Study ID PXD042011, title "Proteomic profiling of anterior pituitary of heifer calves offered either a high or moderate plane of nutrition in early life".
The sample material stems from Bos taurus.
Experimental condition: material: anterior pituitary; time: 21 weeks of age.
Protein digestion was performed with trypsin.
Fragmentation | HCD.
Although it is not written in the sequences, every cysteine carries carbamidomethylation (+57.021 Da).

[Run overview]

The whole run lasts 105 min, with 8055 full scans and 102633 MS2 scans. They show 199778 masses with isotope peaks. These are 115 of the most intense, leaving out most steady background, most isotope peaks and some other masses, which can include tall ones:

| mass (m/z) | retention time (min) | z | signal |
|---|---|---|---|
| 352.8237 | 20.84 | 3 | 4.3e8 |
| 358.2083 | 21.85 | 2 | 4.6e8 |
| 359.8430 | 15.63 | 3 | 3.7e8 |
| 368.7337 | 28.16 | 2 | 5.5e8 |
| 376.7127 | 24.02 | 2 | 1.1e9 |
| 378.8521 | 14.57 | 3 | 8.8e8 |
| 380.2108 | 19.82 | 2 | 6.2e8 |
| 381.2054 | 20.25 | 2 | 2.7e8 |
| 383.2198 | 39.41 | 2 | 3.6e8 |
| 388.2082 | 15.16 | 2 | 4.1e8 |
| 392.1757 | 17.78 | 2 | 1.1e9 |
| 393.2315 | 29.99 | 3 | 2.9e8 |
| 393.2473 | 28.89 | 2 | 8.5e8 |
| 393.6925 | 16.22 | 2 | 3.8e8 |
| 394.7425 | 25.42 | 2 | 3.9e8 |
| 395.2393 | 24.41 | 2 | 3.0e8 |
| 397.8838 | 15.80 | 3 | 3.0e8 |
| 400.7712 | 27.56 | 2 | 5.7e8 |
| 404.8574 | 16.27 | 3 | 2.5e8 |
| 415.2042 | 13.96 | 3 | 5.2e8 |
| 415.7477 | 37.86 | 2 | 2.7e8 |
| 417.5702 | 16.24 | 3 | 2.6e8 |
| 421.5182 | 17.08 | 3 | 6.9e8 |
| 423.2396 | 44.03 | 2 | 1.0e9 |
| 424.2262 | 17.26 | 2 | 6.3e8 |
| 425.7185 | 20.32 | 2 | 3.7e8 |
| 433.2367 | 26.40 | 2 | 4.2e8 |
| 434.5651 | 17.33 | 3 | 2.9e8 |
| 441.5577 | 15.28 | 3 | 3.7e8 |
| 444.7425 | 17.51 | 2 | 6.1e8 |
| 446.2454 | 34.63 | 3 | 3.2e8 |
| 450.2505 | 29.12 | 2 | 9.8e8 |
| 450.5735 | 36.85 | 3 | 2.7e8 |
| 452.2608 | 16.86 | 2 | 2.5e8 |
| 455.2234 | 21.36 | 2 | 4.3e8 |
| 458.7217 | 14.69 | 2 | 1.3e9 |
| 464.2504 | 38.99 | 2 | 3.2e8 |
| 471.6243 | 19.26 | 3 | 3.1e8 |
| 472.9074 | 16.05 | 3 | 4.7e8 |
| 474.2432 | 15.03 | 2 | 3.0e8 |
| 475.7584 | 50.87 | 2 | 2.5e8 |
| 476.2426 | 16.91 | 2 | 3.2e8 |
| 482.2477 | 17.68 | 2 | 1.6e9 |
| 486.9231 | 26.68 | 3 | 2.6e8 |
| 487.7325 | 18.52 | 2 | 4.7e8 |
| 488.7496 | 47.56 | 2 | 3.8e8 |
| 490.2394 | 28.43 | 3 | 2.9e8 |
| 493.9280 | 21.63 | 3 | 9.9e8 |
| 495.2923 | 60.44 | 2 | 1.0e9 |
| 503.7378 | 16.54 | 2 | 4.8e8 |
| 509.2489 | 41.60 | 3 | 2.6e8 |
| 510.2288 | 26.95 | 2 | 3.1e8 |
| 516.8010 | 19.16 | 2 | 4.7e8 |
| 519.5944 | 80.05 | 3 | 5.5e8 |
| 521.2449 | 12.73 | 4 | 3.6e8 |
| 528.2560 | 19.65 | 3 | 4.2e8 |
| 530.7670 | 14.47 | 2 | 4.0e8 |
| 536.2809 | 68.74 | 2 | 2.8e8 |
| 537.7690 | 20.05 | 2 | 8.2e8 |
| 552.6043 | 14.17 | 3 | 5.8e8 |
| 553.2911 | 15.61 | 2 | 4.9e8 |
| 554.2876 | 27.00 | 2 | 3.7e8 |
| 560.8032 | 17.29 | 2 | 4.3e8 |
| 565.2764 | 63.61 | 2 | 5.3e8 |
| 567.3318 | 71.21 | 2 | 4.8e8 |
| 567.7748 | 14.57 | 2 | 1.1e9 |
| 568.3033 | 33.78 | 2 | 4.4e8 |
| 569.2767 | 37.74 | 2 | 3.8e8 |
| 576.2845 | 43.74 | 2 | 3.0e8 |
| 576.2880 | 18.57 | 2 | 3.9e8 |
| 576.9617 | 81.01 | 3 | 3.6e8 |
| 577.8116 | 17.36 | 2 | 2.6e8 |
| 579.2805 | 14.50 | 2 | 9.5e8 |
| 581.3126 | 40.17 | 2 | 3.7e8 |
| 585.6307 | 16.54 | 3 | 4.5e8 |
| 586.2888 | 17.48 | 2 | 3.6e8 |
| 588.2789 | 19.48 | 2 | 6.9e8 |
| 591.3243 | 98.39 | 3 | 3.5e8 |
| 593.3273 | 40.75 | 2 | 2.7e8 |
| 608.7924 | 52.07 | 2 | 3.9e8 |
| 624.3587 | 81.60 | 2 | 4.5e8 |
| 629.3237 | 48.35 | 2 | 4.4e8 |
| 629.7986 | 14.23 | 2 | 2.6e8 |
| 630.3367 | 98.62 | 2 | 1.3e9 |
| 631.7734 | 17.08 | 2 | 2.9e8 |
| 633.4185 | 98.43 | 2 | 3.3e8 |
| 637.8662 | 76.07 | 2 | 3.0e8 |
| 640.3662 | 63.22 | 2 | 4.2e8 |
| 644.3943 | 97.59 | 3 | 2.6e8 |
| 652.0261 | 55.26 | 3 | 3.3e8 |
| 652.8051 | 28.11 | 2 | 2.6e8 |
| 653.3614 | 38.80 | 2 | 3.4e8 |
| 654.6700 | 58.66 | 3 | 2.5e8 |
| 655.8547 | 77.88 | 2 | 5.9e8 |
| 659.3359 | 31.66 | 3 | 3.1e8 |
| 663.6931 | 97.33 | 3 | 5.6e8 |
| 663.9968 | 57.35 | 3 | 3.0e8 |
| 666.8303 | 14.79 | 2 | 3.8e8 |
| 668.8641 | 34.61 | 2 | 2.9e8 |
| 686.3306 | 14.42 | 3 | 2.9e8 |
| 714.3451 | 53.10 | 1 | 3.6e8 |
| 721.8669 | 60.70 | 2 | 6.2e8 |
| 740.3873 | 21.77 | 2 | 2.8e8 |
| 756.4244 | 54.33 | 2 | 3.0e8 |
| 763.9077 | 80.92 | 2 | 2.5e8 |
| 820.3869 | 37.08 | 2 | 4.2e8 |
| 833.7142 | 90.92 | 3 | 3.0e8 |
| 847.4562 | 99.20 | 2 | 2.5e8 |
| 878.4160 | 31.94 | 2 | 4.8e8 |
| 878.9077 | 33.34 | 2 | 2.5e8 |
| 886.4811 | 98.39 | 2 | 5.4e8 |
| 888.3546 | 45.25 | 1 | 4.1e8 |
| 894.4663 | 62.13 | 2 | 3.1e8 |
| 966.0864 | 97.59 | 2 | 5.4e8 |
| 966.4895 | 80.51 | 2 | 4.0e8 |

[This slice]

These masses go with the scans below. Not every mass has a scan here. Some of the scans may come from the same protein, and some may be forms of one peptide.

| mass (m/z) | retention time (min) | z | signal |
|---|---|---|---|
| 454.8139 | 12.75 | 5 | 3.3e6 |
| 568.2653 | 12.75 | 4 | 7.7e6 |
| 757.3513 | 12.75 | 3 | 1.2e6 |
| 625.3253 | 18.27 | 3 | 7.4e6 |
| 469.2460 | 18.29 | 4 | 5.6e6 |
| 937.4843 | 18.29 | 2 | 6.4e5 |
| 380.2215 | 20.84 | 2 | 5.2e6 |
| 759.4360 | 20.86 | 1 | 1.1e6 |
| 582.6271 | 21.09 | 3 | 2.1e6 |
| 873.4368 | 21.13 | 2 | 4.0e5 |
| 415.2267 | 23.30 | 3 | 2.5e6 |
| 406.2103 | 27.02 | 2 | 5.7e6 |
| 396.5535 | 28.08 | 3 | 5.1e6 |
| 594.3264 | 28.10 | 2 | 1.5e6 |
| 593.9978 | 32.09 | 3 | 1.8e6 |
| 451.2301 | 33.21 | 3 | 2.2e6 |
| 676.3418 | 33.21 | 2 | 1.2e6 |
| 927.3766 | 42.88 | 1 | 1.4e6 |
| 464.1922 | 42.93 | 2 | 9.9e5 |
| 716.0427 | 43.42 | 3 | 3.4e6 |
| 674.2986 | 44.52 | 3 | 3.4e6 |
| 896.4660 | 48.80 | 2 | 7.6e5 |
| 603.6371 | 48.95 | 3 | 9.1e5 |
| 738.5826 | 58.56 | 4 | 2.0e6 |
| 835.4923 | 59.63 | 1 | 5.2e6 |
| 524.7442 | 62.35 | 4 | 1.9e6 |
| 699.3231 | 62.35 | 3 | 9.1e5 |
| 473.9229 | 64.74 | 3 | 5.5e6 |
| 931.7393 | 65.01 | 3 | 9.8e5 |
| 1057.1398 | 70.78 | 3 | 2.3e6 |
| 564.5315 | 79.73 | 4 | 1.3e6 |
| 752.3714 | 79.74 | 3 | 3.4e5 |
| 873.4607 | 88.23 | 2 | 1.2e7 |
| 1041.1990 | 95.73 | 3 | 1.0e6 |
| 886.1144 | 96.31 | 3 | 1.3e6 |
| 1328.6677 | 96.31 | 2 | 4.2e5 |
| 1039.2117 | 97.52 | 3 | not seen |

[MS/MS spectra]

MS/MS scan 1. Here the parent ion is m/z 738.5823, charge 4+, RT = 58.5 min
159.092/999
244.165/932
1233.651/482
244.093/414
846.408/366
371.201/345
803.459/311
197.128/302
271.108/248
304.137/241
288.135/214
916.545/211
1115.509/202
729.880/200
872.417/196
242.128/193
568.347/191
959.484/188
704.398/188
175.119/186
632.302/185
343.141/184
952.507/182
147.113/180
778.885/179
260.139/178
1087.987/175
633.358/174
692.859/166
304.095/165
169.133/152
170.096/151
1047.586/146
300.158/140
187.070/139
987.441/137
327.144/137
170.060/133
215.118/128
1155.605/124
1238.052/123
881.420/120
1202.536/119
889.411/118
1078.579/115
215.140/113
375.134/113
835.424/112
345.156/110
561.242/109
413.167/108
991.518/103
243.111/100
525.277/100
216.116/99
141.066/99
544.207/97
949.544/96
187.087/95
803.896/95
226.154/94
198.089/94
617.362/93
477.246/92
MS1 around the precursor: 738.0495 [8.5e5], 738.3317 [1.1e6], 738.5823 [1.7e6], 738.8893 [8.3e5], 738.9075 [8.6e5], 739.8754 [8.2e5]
Proposed peptide: WTGMGELNSDDHYIYYCGQQSLRR isolated at M+2 [0.90]
Assignments: 159.092 [Imm-W]; 175.119 [y1]; 260.139 [a2]; 288.135 [b2]; 327.144 [b3-H2O]; 345.156 [b3]; 803.896 [y12^2]; 872.417 [y13^2]; 987.441 [y15^2]; 1087.987 [y17^2]

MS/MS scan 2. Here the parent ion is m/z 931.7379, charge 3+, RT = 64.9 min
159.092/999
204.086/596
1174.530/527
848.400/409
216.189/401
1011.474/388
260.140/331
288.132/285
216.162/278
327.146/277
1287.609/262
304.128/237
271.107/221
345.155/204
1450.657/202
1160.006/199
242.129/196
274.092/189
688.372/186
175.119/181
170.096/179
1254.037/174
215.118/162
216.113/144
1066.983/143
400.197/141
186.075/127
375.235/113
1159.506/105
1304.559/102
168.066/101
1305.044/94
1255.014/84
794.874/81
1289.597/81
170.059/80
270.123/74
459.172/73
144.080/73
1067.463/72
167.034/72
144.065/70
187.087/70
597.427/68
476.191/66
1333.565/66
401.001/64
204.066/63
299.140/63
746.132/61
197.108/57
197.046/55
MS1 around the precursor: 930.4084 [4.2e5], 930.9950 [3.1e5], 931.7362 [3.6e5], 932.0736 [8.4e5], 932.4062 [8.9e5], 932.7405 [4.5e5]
Proposed peptide: WTGMGELNSDDHYIYYCGQQSLR [0.99]
Assignments: 159.092 [Imm-W]; 175.119 [y1]; 260.140 [a2]; 270.123 [b2-H2O]; 288.132 [b2]; 327.146 [b3-H2O]; 345.155 [b3]; 375.235 [y3]; 476.191 [b4]; 688.372 [y6]; 848.400 [y7]; 1011.474 [y8]; 1159.506 [y19^2]; 1160.006 [y19^2+i]; 1174.530 [y9]; 1287.609 [y10]; 1450.657 [y11]

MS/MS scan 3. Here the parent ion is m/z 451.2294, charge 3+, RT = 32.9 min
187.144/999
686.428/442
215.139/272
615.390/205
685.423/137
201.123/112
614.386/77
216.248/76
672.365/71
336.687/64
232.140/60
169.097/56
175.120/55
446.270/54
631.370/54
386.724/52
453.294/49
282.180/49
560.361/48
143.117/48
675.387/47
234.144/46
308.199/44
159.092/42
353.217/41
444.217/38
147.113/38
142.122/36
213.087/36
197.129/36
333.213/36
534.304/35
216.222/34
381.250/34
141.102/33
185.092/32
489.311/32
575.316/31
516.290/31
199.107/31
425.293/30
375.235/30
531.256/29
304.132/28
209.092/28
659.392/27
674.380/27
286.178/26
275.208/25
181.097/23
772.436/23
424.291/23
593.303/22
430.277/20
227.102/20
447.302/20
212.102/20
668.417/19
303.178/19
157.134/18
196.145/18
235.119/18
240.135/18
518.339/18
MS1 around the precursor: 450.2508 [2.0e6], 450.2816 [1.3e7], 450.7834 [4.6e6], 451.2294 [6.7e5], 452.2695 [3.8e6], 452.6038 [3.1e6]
Proposed peptide: RLYTWTSPDGR [0.90]
Assignments: 159.092 [Imm-W]; 175.120 [y1]; 232.140 [y2]; 444.217 [y4]; 516.290 [b4-H2O]; 531.256 [y5]; 534.304 [b4]
Probably mixed in: TIAPALVSK (2+, m/z 450.28): 147.113 [y1]; 215.139 [b2]; 234.144 [y2]; 286.178 [b3]; 333.213 [y3]; 614.386 [y6]; 685.423 [y7]

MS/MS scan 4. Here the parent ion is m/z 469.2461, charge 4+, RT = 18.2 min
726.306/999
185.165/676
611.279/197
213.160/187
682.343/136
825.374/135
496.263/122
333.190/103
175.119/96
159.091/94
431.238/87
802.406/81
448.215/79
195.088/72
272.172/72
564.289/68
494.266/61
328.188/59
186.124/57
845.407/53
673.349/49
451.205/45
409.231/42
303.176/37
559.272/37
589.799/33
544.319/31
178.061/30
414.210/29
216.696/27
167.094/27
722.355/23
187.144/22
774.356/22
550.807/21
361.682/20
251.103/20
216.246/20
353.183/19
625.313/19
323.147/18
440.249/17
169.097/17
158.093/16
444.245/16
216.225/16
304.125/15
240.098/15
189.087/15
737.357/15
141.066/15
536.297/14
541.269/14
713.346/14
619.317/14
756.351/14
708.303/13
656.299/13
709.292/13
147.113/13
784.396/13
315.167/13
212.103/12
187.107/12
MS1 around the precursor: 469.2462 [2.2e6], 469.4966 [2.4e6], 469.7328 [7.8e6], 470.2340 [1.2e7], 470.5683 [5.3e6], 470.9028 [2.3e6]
Proposed peptide: KLSDDNTIGKEEIQQR [0.90]
Assignments: 158.093 [y1-NH3]; 175.119 [y1]; 303.176 [y2]; 414.210 [y3-NH3]; 431.238 [y3]; 444.245 [b4]; 494.266 [y8^2]; 544.319 [y4]; 550.807 [y9^2]; 559.272 [b5]; 756.351 [b7-H2O]; 774.356 [b7]; 784.396 [y6-H2O]; 802.406 [y6]

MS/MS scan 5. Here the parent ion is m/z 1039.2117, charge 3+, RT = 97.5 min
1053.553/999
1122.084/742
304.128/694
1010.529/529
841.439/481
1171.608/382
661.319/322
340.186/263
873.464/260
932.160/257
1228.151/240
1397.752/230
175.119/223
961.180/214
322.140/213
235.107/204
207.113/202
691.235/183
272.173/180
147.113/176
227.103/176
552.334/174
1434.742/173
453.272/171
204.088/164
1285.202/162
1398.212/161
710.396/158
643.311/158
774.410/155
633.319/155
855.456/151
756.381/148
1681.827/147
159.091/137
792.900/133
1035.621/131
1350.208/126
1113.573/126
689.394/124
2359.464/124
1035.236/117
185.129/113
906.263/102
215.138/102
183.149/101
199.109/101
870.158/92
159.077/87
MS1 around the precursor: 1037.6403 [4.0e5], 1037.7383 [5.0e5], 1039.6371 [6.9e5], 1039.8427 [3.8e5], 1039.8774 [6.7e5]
Proposed peptide: AYSPELIVHPVLDSPEAVRDVEQWLPR [0.90]
Assignments: 159.091 [Imm-W]; 175.119 [y1]; 199.109 [internal PE-CO]; 207.113 [a2]; 227.103 [internal PE]; 235.107 [b2]; 272.173 [y2]; 304.128 [b3-H2O]; 322.140 [b3]; 340.186 [internal PEL]; 453.272 [internal PELI]; 643.311 [b6-H2O]; 661.319 [b6]; 689.394 [internal PELIVH]; 756.381 [b7-H2O]; 774.410 [b7]; 841.439 [y14^2]; 855.456 [b8-H2O]; 873.464 [b8]; 961.180 [y25^3]; 1010.529 [b9]; 1053.553 [y18^2]; 1113.573 [y19-NH3^2]; 1122.084 [y19^2]; 1171.608 [y20^2]; 1228.151 [y21^2]; 1397.752 [y24^2]; 1434.742 [b13]

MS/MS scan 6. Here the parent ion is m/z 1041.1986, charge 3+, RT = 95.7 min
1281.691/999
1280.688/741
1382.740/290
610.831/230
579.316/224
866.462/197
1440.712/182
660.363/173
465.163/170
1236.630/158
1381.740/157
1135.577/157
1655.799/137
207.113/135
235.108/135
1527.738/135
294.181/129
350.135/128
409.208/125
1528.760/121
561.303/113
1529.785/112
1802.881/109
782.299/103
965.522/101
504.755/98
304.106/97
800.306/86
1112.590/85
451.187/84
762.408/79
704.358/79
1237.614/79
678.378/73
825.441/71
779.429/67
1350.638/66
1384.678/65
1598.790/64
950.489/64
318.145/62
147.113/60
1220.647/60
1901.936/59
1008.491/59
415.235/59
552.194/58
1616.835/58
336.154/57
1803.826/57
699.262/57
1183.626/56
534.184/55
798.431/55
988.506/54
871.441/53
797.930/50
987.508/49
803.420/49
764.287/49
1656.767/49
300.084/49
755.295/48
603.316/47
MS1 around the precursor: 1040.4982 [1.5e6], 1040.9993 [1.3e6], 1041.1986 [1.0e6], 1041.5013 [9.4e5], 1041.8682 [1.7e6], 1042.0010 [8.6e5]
Proposed peptide: (ac)-ATQQRPFHLVVFGASGFTGQFVTEEVAR [0.99]
Assignments: 504.755 [b8^2]; 561.303 [b9^2]; 603.316 [y5]; 610.831 [b10^2]; 660.363 [b11^2]; 704.358 [y6]; 762.408 [b13^2]; 797.930 [b14^2]; 798.431 [b14^2+i]; 803.420 [y7]; 871.441 [b7]; 950.489 [y8]; 1008.491 [b8]; 1135.577 [y10]; 1220.647 [b10]; 1236.630 [y11]; 1440.712 [y13]; 1527.738 [y14]; 1598.790 [y15]; 1655.799 [y16]; 1802.881 [y17]; 1901.936 [y18]
Probably mixed in: YADDSFTPAFVSTVGIDFK (2+, m/z 1040.50): 147.113 [y1]; 235.108 [b2]; 294.181 [y2]; 350.135 [b3]; 409.208 [y3]; 465.163 [b4]; 552.194 [b5]; 579.316 [y5]; 678.378 [y6]; 699.262 [b6]; 779.429 [y7]; 800.306 [b7]; 866.462 [y8]; 1280.688 [y12]; 1381.740 [y13]

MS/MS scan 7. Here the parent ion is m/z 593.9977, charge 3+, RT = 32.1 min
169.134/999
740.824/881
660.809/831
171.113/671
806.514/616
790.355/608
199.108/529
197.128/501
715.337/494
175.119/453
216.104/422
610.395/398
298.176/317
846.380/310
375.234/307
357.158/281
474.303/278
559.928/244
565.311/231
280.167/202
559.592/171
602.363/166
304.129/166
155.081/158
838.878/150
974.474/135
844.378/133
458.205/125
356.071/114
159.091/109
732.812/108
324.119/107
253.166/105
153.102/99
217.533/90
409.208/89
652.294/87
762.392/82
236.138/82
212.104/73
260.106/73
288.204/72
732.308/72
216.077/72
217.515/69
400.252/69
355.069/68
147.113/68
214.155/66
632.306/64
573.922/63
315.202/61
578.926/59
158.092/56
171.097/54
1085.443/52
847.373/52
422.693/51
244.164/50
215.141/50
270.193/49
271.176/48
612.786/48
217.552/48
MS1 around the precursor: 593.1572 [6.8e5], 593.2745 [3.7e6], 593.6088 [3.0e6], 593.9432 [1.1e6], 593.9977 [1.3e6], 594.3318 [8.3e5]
Proposed peptide: LRNESDMKPVPIVGPK [0.99]
Assignments: 147.113 [y1]; 244.164 [y2]; 253.166 [b2-NH3]; 270.193 [b2]; 400.252 [y4]; 610.395 [y6]; 715.337 [b6]; 806.514 [y8]; 846.380 [b7]; 974.474 [b8]

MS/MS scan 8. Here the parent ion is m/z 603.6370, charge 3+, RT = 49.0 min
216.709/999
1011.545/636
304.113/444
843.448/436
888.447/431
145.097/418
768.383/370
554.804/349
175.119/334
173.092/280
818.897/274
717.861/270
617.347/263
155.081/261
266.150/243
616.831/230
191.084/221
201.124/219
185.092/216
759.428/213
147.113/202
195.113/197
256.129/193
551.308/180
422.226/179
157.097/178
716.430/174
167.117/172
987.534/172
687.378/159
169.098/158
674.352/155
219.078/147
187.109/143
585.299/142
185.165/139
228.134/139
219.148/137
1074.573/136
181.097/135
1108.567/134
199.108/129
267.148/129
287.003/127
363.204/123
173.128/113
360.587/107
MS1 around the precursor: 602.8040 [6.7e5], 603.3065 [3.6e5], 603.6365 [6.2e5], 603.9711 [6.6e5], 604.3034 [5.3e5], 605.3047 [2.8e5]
Proposed peptide: ATTTSDMVAEVGPAFRR [0.90]
Assignments: 145.097 [a2]; 155.081 [b2-H2O]; 173.092 [b2]; 175.119 [y1]; 256.129 [b3-H2O]; 304.113 [internal TSD]; 551.308 [y10^2]; 616.831 [y11^2]; 674.352 [y12^2]; 717.861 [y13^2]; 768.383 [y14^2]; 818.897 [y15^2]

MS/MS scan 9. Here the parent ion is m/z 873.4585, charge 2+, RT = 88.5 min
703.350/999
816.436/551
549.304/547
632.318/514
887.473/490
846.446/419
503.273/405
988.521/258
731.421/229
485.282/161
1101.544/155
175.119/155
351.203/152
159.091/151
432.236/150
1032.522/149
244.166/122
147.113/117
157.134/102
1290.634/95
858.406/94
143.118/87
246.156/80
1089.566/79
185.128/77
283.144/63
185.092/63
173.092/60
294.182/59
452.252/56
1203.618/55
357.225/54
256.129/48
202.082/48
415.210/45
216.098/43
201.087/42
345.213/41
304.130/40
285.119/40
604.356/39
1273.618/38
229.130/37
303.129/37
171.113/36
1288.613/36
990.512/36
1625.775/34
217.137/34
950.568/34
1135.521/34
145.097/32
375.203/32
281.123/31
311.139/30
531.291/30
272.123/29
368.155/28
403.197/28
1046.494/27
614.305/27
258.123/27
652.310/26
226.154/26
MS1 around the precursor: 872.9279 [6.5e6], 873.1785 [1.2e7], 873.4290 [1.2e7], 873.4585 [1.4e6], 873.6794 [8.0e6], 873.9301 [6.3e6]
Proposed peptide: FYEDLQHLLEITPK [0.90]
Assignments: 147.113 [y1]; 226.154 [y2-H2O]; 244.166 [y2]; 283.144 [a2]; 311.139 [b2]; 345.213 [y3]; 950.568 [y8]; 1046.494 [b8]; 1288.613 [b10]

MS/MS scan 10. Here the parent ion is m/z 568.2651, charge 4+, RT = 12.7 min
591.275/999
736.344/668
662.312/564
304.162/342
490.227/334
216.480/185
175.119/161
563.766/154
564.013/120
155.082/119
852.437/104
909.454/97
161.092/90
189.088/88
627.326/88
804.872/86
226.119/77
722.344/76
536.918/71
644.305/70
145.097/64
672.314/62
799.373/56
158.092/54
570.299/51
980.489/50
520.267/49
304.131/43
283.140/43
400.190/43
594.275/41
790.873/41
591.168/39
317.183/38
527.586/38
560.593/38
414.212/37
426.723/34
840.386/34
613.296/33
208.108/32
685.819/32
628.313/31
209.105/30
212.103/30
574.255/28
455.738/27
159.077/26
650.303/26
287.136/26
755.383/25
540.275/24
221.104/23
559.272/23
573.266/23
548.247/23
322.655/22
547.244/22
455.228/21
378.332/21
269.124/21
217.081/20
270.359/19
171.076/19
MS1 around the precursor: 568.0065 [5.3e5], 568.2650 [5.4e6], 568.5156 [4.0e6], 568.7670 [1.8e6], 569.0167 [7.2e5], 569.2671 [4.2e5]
Proposed peptide: TSEDEPRRSEGVQHATGEER [0.99]
Assignments: 158.092 [y1-NH3]; 159.077 [internal TG]; 161.092 [a2]; 171.076 [b2-H2O]; 175.119 [y1]; 189.088 [b2]; 209.105 [internal HA]; 217.081 [internal SE]; 287.136 [y2-NH3]; 304.162 [y2]; 322.655 [y6-H2O^2]; 400.190 [y7^2]; 490.227 [y4]; 536.918 [b14^3]; 560.593 [b15^3]; 563.766 [precursor-H2O^4]; 564.013 [precursor-NH3^4]; 573.266 [y5-H2O]; 574.255 [y5-NH3]; 591.275 [y5]; 594.275 [b10^2]; 644.305 [y6-H2O]; 650.303 [y12^2]; 662.312 [y6]; 672.314 [b12^2]; 736.344 [b13^2]; 799.373 [y7]; 804.872 [b14^2]; 840.386 [b15^2]

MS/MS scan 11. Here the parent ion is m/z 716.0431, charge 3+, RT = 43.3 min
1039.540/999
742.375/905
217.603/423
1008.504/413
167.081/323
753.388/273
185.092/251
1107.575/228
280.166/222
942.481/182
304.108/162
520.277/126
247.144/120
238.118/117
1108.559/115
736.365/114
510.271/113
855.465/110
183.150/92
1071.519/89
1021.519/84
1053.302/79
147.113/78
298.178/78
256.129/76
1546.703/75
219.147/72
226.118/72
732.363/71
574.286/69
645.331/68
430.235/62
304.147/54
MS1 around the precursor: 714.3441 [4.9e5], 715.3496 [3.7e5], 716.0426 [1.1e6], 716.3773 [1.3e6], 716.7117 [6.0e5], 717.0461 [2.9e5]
Proposed peptide: DKPQANVPSAVPSLPAGSGPEK [0.90]
Assignments: 147.113 [y1]; 167.081 [internal PS-H2O]; 185.092 [internal PS]; 226.118 [b2-H2O]; 238.118 [internal PSA-H2O]; 256.129 [internal PSA]; 280.166 [internal PSL-H2O]; 298.178 [internal PSL]; 430.235 [y4]; 510.271 [internal PQANV]; 520.277 [y11^2]; 574.286 [y6]; 645.331 [y7]; 736.365 [b7-NH3]; 742.375 [y8]; 753.388 [b7]; 855.465 [y9]; 942.481 [y10]; 1008.504 [b10]; 1021.519 [y11-H2O]; 1039.540 [y11]; 1107.575 [b11]

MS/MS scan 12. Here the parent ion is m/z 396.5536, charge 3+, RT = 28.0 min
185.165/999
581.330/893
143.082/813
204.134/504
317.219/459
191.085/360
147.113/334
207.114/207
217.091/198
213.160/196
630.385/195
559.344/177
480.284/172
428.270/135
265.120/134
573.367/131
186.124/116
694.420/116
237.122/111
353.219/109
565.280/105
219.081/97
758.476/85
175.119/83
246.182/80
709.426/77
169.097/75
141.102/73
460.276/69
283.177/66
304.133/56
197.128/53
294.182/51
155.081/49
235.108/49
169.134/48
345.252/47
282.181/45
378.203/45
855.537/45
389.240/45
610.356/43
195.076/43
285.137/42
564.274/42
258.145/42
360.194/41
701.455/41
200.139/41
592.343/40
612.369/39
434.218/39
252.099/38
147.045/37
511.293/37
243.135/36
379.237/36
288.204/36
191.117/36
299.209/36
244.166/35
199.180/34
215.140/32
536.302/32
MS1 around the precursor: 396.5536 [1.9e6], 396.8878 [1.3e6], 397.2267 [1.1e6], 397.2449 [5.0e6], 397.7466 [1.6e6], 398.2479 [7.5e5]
Proposed peptide: SMNPGKLDVVK [0.99]
Assignments: 147.113 [y1]; 191.085 [a2]; 219.081 [b2]; 246.182 [y2]; 345.252 [y3]; 428.270 [y8^2]; 460.276 [y4]; 573.367 [y5]; 701.455 [y6]; 758.476 [y7]; 855.537 [y8]

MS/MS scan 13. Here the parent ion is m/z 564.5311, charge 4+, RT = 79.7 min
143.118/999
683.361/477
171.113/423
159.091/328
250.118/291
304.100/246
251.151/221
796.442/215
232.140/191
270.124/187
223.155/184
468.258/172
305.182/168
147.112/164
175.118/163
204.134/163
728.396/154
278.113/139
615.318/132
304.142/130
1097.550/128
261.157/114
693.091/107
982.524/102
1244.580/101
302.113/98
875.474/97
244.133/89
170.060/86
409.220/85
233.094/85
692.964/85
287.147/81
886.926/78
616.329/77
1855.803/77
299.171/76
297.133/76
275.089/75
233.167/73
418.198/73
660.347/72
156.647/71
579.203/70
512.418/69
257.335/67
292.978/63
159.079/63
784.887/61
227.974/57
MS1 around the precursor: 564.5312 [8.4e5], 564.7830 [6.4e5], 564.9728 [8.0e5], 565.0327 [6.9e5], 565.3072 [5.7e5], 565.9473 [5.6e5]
Proposed peptide: AVQWGEDGRPFHFLFYTGK [0.90]
Assignments: 143.118 [a2]; 147.112 [y1]; 159.091 [Imm-W]; 171.113 [b2]; 204.134 [y2]; 299.171 [b3]; 305.182 [y3]; 615.318 [y5]; 728.396 [y6]; 875.474 [y7]
Probably mixed in: VANYFDWISQHVGR (3+, m/z 564.62): 175.118 [y1]; 232.140 [y2]; 683.361 [y6]; 796.442 [y7]; 982.524 [y8]; 1097.550 [y9]

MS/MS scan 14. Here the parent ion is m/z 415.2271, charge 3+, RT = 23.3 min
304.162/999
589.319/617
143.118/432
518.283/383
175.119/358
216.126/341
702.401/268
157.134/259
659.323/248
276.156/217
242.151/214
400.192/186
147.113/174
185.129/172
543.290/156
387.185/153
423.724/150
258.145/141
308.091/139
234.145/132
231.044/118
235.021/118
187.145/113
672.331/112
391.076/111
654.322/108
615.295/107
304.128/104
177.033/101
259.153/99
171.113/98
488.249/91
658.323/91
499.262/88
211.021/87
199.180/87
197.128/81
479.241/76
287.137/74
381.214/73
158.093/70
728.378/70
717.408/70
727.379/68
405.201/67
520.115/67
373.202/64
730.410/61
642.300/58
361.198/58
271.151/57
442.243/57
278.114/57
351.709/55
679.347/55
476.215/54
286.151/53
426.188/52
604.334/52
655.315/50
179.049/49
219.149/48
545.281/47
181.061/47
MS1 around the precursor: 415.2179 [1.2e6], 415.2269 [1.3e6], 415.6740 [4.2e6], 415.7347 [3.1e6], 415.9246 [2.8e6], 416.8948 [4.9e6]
Proposed peptide: RNEVLDRWR [0.90]
Assignments: 158.093 [y1-NH3]; 175.119 [y1]; 259.153 [y3^2]; 271.151 [b2]; 361.198 [y2]; 400.192 [b3]; 442.243 [b7^2]; 499.262 [b4]; 615.295 [y4-NH3]; 727.379 [b6]; 728.378 [y5-NH3]

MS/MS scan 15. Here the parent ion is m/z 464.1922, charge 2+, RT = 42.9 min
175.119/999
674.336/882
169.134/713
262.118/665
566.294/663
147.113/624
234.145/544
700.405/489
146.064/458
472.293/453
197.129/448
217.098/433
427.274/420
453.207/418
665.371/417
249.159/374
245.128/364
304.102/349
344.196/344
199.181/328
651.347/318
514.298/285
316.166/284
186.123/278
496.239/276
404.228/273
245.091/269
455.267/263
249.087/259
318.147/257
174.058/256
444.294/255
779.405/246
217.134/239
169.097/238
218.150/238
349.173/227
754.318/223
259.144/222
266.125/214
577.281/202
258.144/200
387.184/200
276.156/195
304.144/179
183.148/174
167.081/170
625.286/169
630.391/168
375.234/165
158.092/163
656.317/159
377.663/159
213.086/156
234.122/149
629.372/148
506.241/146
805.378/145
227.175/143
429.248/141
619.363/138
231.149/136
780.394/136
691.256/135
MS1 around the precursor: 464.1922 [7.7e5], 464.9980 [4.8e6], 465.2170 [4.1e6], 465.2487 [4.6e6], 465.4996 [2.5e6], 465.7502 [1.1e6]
Proposed peptide: (ac)-MEEFDSK [0.99]
Assignments: 146.064 [a1]; 147.113 [y1]; 174.058 [b1]; 234.145 [y2]; 304.144 [y5-H2O^2]; 349.173 [y3]; 377.663 [y6^2]; 496.239 [y4]; 625.286 [y5]; 754.318 [y6]

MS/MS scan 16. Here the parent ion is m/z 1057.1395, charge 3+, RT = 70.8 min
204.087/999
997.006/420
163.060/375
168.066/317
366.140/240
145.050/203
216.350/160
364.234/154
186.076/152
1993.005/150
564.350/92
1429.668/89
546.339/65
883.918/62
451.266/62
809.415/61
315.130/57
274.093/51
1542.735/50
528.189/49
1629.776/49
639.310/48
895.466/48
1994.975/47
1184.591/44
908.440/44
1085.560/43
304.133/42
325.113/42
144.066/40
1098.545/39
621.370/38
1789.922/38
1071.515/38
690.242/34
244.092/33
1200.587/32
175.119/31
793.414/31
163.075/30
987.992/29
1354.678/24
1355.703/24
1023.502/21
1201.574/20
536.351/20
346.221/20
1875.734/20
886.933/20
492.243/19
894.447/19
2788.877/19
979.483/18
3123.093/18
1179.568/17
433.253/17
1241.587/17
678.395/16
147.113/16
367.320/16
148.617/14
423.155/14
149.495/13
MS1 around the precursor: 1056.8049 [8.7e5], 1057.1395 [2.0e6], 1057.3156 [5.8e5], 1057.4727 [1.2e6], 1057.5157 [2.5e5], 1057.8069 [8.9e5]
Proposed peptide: LLHSLGGDDYLGLFN(HexNAc2Hex6)R isolated at M+1 [0.90]
Assignments: 144.066 [HexNAc fragment oxonium]; 168.066 [HexNAc-2H2O oxonium]; 175.119 [y1]; 186.076 [HexNAc-H2O oxonium]; 204.087 [HexNAc oxonium]; 346.221 [b3-H2O]; 364.234 [b3]; 366.140 [HexHexNAc oxonium]; 433.253 [b4-H2O]; 451.266 [b4]; 528.189 [Hex2HexNAc oxonium]; 536.351 [a5]; 546.339 [b5-H2O]; 564.350 [b5]; 621.370 [b6]; 678.395 [b7]; 793.414 [b8]; 895.466 [Y0^2]; 908.440 [b9]; 979.483 [y8-H2O]; 997.006 [Y1^2]; 1071.515 [b10]; 1098.545 [Y2^2]; 1179.568 [Y3^2]; 1184.591 [b11]; 1354.678 [b13]; 1789.922 [Y0]; 1993.005 [Y1]

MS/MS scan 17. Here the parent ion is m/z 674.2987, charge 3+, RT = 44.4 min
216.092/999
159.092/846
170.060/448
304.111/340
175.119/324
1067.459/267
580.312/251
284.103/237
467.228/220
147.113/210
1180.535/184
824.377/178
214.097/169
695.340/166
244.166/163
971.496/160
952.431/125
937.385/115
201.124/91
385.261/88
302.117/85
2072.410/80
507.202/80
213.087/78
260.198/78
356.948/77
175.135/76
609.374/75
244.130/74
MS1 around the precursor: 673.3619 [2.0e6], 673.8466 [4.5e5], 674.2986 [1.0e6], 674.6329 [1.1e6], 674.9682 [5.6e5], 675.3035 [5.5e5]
Proposed peptide: WNGNTHMIDQEDLYER [0.99]
Assignments: 159.092 [Imm-W]; 175.119 [y1]; 284.103 [b2-NH3]; 467.228 [y3]; 580.312 [y4]; 695.340 [y5]; 824.377 [y6]; 937.385 [b8-NH3]; 952.431 [y7]; 1067.459 [y8]; 1180.535 [y9]

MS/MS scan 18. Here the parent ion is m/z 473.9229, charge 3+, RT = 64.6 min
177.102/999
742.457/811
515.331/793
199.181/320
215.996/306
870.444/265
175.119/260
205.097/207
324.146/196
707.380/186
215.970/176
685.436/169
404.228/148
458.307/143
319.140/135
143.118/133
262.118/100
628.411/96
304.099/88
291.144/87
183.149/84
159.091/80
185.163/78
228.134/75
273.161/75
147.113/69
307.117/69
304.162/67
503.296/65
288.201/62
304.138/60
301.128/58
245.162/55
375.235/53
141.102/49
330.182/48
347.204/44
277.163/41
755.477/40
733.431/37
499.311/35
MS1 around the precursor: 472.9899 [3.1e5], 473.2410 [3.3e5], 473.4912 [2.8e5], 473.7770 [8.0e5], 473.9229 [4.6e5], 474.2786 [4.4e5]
Proposed peptide: LIWHYGFQSLR [0.99]
Assignments: 159.091 [Imm-W]; 175.119 [y1]; 199.181 [a2]; 288.201 [y2]; 375.235 [y3]; 503.296 [y4]; 707.380 [y6]; 870.444 [y7]
Probably mixed in: GFGGIGGILR (2+, m/z 473.78): 205.097 [b2]; 262.118 [b3]; 319.140 [b4]; 458.307 [y4]; 515.331 [y5]; 628.411 [y6]; 685.436 [y7]; 742.457 [y8]

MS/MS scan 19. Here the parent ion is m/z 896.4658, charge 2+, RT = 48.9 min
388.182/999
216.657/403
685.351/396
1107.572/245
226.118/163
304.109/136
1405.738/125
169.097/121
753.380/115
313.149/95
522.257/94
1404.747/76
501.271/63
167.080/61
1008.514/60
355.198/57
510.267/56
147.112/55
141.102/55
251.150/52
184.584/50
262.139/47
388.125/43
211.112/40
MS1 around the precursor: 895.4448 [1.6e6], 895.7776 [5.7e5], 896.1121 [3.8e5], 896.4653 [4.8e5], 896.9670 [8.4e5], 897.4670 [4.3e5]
Against scan 11, this peptide measures about 354.19 Da lighter. Shared peaks include that scan's b7, b10 and b11. Shifted by that mass: scan 11's y8 to 388.182 (y5 here), y9 to 501.271 (y6 here), y11 to 685.351 (y8 here).
Proposed peptide: DKPQANVPSAVPSLPAGSG [0.90]
Assignments: 141.102 [internal PA-CO]; 169.097 [internal PA]; 226.118 [b2-H2O]; 313.149 [internal PAGS]; 355.198 [internal VPSA]; 388.182 [y5]; 501.271 [y6]; 510.267 [internal PQANV]; 522.257 [b5-H2O]; 685.351 [y8]; 753.380 [b7]; 1008.514 [b10]; 1107.572 [b11]; 1404.747 [b14]

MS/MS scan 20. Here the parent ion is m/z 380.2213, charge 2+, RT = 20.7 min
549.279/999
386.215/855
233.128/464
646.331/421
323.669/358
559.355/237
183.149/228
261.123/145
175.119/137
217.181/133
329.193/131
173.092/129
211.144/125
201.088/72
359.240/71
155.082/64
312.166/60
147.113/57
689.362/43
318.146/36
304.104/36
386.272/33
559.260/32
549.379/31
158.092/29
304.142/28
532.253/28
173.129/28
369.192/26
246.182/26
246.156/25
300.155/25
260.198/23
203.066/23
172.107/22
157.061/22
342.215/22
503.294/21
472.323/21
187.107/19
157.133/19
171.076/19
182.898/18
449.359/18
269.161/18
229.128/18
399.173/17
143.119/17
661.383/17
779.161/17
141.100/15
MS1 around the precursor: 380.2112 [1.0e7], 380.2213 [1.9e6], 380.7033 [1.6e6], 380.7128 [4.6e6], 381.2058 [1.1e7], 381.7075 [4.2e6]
Proposed peptide: AESILAR [0.90]
Assignments: 158.092 [y1-NH3]; 173.092 [a2]; 175.119 [y1]; 201.088 [b2]; 229.128 [y2-NH3]; 246.156 [y2]; 342.215 [y3-NH3]; 359.240 [y3]; 472.323 [y4]; 559.355 [y5]
Probably mixed in: LPYGPGR (2+, m/z 380.21): 211.144 [b2]; 329.193 [y3]; 386.215 [y4]; 549.279 [y5]; 646.331 [y6]

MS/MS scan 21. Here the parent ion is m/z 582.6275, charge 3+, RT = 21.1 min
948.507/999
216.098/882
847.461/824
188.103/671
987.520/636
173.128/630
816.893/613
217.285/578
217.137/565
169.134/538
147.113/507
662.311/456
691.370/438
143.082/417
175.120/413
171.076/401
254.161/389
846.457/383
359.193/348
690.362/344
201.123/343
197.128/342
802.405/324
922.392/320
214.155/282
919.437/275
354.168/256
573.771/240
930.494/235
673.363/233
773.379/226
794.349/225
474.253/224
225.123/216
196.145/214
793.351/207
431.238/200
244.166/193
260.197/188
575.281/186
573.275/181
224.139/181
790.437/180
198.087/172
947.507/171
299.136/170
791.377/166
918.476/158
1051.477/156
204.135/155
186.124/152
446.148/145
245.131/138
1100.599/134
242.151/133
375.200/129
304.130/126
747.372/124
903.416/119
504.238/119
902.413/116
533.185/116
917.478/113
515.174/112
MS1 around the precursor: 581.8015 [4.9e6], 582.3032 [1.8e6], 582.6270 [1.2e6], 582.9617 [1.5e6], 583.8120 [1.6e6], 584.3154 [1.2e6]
Relative to scan 4, this peptide measures about 128.09 Da lighter. Shared peaks include that scan's y1, y3 and y6.
Proposed peptide: LSDDNTIGKEEIQQR [0.99]
Assignments: 173.128 [a2]; 175.120 [y1]; 201.123 [b2]; 431.238 [y3]; 673.363 [y5]; 773.379 [y13^2]; 802.405 [y6]; 816.893 [y14^2]; 930.494 [y7]; 987.520 [y8]; 1100.599 [y9]
Probably mixed in: QLEMSAEAER (2+, m/z 582.27): 242.151 [b2]; 375.200 [y3]; 504.238 [y4]; 575.281 [y5]; 662.311 [y6]; 793.351 [y7]; 922.392 [y8]

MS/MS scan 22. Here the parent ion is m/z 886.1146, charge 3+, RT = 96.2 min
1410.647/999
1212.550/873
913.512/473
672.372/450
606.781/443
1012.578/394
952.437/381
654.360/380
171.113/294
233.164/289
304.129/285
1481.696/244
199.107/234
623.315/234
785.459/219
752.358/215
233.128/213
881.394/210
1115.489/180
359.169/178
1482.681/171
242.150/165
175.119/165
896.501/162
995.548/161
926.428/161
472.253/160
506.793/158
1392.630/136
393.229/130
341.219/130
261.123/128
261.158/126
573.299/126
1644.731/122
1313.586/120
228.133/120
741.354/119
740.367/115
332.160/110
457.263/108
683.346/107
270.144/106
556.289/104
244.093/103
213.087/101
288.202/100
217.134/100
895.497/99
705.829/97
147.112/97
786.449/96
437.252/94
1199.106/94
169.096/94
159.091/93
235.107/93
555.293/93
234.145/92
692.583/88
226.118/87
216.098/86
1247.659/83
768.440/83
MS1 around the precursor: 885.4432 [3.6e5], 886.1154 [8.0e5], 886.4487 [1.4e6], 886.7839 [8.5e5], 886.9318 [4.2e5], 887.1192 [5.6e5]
Proposed peptide: PFNLTVIQVYAPTPYAEEGEVYR [0.99]
Assignments: 169.096 [internal AP]; 171.113 [internal PT-CO]; 175.119 [y1]; 199.107 [internal PT]; 217.134 [a2]; 228.133 [internal NL]; 233.128 [internal PY-CO]; 235.107 [internal YA]; 242.150 [internal IQ]; 261.123 [internal PY]; 270.144 [internal APT]; 332.160 [internal YAP]; 341.219 [internal VIQ]; 359.169 [b3]; 437.252 [y3]; 472.253 [b4]; 555.293 [b5-H2O]; 573.299 [b5]; 606.781 [y10^2]; 623.315 [y5]; 654.360 [b6-H2O]; 672.372 [b6]; 705.829 [y12^2]; 741.354 [y13^2]; 752.358 [y6]; 768.440 [b7-NH3]; 785.459 [b7]; 881.394 [y7]; 895.497 [b8-H2O]; 896.501 [b8-NH3]; 913.512 [b8]; 952.437 [y8]; 995.548 [b9-NH3]; 1012.578 [b9]; 1115.489 [y9]; 1212.550 [y10]; 1313.586 [y11]; 1392.630 [y12-H2O]; 1410.647 [y12]; 1481.696 [y13]; 1644.731 [y14]

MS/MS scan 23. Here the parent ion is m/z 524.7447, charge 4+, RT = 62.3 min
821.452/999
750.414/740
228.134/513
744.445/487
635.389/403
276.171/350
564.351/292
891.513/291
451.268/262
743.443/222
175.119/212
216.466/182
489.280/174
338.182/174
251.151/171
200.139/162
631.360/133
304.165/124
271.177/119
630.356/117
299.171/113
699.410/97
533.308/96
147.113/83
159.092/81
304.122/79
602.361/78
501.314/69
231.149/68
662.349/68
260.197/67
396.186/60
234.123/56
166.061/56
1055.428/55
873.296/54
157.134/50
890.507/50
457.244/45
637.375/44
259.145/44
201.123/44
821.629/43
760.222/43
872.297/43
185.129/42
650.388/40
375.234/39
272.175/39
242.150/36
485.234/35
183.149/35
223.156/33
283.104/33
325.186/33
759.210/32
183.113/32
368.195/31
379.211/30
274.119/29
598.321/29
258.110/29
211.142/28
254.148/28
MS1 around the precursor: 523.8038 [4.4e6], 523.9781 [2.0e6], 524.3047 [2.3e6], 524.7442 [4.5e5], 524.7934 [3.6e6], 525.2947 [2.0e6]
Proposed peptide: LHQFFRDMDDEESWIK [0.90]
Assignments: 147.113 [y1]; 159.092 [Imm-W]; 223.156 [a2]; 251.151 [b2]; 260.197 [y2]; 379.211 [b3]; 533.308 [y4]; 662.349 [y5]

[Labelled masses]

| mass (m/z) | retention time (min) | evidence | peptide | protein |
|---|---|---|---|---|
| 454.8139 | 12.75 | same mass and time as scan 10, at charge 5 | TSEDEPRRSEGVQHATGEER | CFDP2 |
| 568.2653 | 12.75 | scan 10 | TSEDEPRRSEGVQHATGEER | CFDP2 |
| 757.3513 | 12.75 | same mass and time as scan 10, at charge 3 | TSEDEPRRSEGVQHATGEER | CFDP2 |
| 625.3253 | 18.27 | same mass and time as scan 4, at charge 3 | KLSDDNTIGKEEIQQR | SPTAN1 |
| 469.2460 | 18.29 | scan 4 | KLSDDNTIGKEEIQQR | SPTAN1 |
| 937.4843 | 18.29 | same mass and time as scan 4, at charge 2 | KLSDDNTIGKEEIQQR | SPTAN1 |
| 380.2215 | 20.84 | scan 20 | AESILAR | CFDP2 |
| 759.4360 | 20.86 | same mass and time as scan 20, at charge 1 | AESILAR | CFDP2 |
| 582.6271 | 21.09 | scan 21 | LSDDNTIGKEEIQQR | SPTAN1 |
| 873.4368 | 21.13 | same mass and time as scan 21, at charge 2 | LSDDNTIGKEEIQQR | SPTAN1 |
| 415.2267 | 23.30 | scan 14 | RNEVLDRWR | SPTAN1 |
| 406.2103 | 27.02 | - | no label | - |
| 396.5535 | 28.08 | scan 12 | SMNPGKLDVVK | CFDP2 |
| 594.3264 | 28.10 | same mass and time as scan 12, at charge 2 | SMNPGKLDVVK | CFDP2 |
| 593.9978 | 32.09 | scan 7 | LRNESDMKPVPIVGPK | SCCPDH |
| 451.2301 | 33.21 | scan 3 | RLYTWTSPDGR | CFDP2 |
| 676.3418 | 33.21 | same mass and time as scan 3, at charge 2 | RLYTWTSPDGR | CFDP2 |
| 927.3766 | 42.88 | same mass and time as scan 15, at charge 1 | (ac)-MEEFDSK | CFDP2 |
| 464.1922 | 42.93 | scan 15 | (ac)-MEEFDSK | CFDP2 |
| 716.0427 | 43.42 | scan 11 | DKPQANVPSAVPSLPAGSGPEK | a variant or close relative of CFDP2 |
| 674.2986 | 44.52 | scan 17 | WNGNTHMIDQEDLYER | PCYOX1 |
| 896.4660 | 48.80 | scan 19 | DKPQANVPSAVPSLPAGSG | a variant or close relative of CFDP2 |
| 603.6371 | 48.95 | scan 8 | ATTTSDMVAEVGPAFRR | NAXD |
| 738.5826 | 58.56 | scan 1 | WTGMGELNSDDHYIYYCGQQSLRR isolated at M+2 | CFDP2 |
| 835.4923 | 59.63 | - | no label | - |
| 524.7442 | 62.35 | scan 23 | LHQFFRDMDDEESWIK | SPTAN1 |
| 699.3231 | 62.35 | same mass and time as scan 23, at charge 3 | LHQFFRDMDDEESWIK | SPTAN1 |
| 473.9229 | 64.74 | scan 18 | LIWHYGFQSLR | PCYOX1 |
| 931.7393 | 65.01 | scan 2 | WTGMGELNSDDHYIYYCGQQSLR | CFDP2 |
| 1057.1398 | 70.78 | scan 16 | LLHSLGGDDYLGLFN(HexNAc2Hex6)R isolated at M+1 | PCYOX1 |
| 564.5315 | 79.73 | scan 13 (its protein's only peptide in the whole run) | AVQWGEDGRPFHFLFYTGK | MRPS9 (rests on one peptide) |
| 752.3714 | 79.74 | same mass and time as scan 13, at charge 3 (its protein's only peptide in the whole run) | AVQWGEDGRPFHFLFYTGK | MRPS9 (rests on one peptide) |
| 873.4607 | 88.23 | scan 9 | FYEDLQHLLEITPK | CFDP2 |
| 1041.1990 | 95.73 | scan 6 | (ac)-ATQQRPFHLVVFGASGFTGQFVTEEVAR | SCCPDH |
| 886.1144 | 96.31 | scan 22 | PFNLTVIQVYAPTPYAEEGEVYR | CFDP2 |
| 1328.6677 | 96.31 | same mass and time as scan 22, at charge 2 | PFNLTVIQVYAPTPYAEEGEVYR | CFDP2 |
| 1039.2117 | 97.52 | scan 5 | AYSPELIVHPVLDSPEAVRDVEQWLPR | NAXD |

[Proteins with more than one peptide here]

- Scans 1, 2, 3, 9, 10, 11, 12, 15, 19, 20 and 22: 11 peptides of Craniofacial development protein 2 (CFDP2, O02751) or of its close relatives.
- Scans 4, 14, 21 and 23: 4 peptides of Spectrin alpha chain, non-erythrocytic 1 (SPTAN1, A0A3Q1N827). These scans cover residues 1526-1534, 1771-1786 and 1834-1849 of its 2498 residues.
- Scans 5 and 8: 2 peptides of ATP-dependent (S)-NAD(P)H-hydrate dehydratase (NAXD, E1BNQ4). These scans cover residues 100-126 and 309-325 of its 329 residues.
- Scans 6 and 7: 2 peptides of Saccharopine dehydrogenase-like oxidoreductase (SCCPDH, Q3T067). These scans cover residues 2-29 and 213-228 of its 429 residues.
- Scans 16, 17 and 18: 3 peptides of Prenylcysteine oxidase 1 (PCYOX1, F1N2K1). These scans cover residues 144-154, 185-200 and 488-503 of its 508 residues.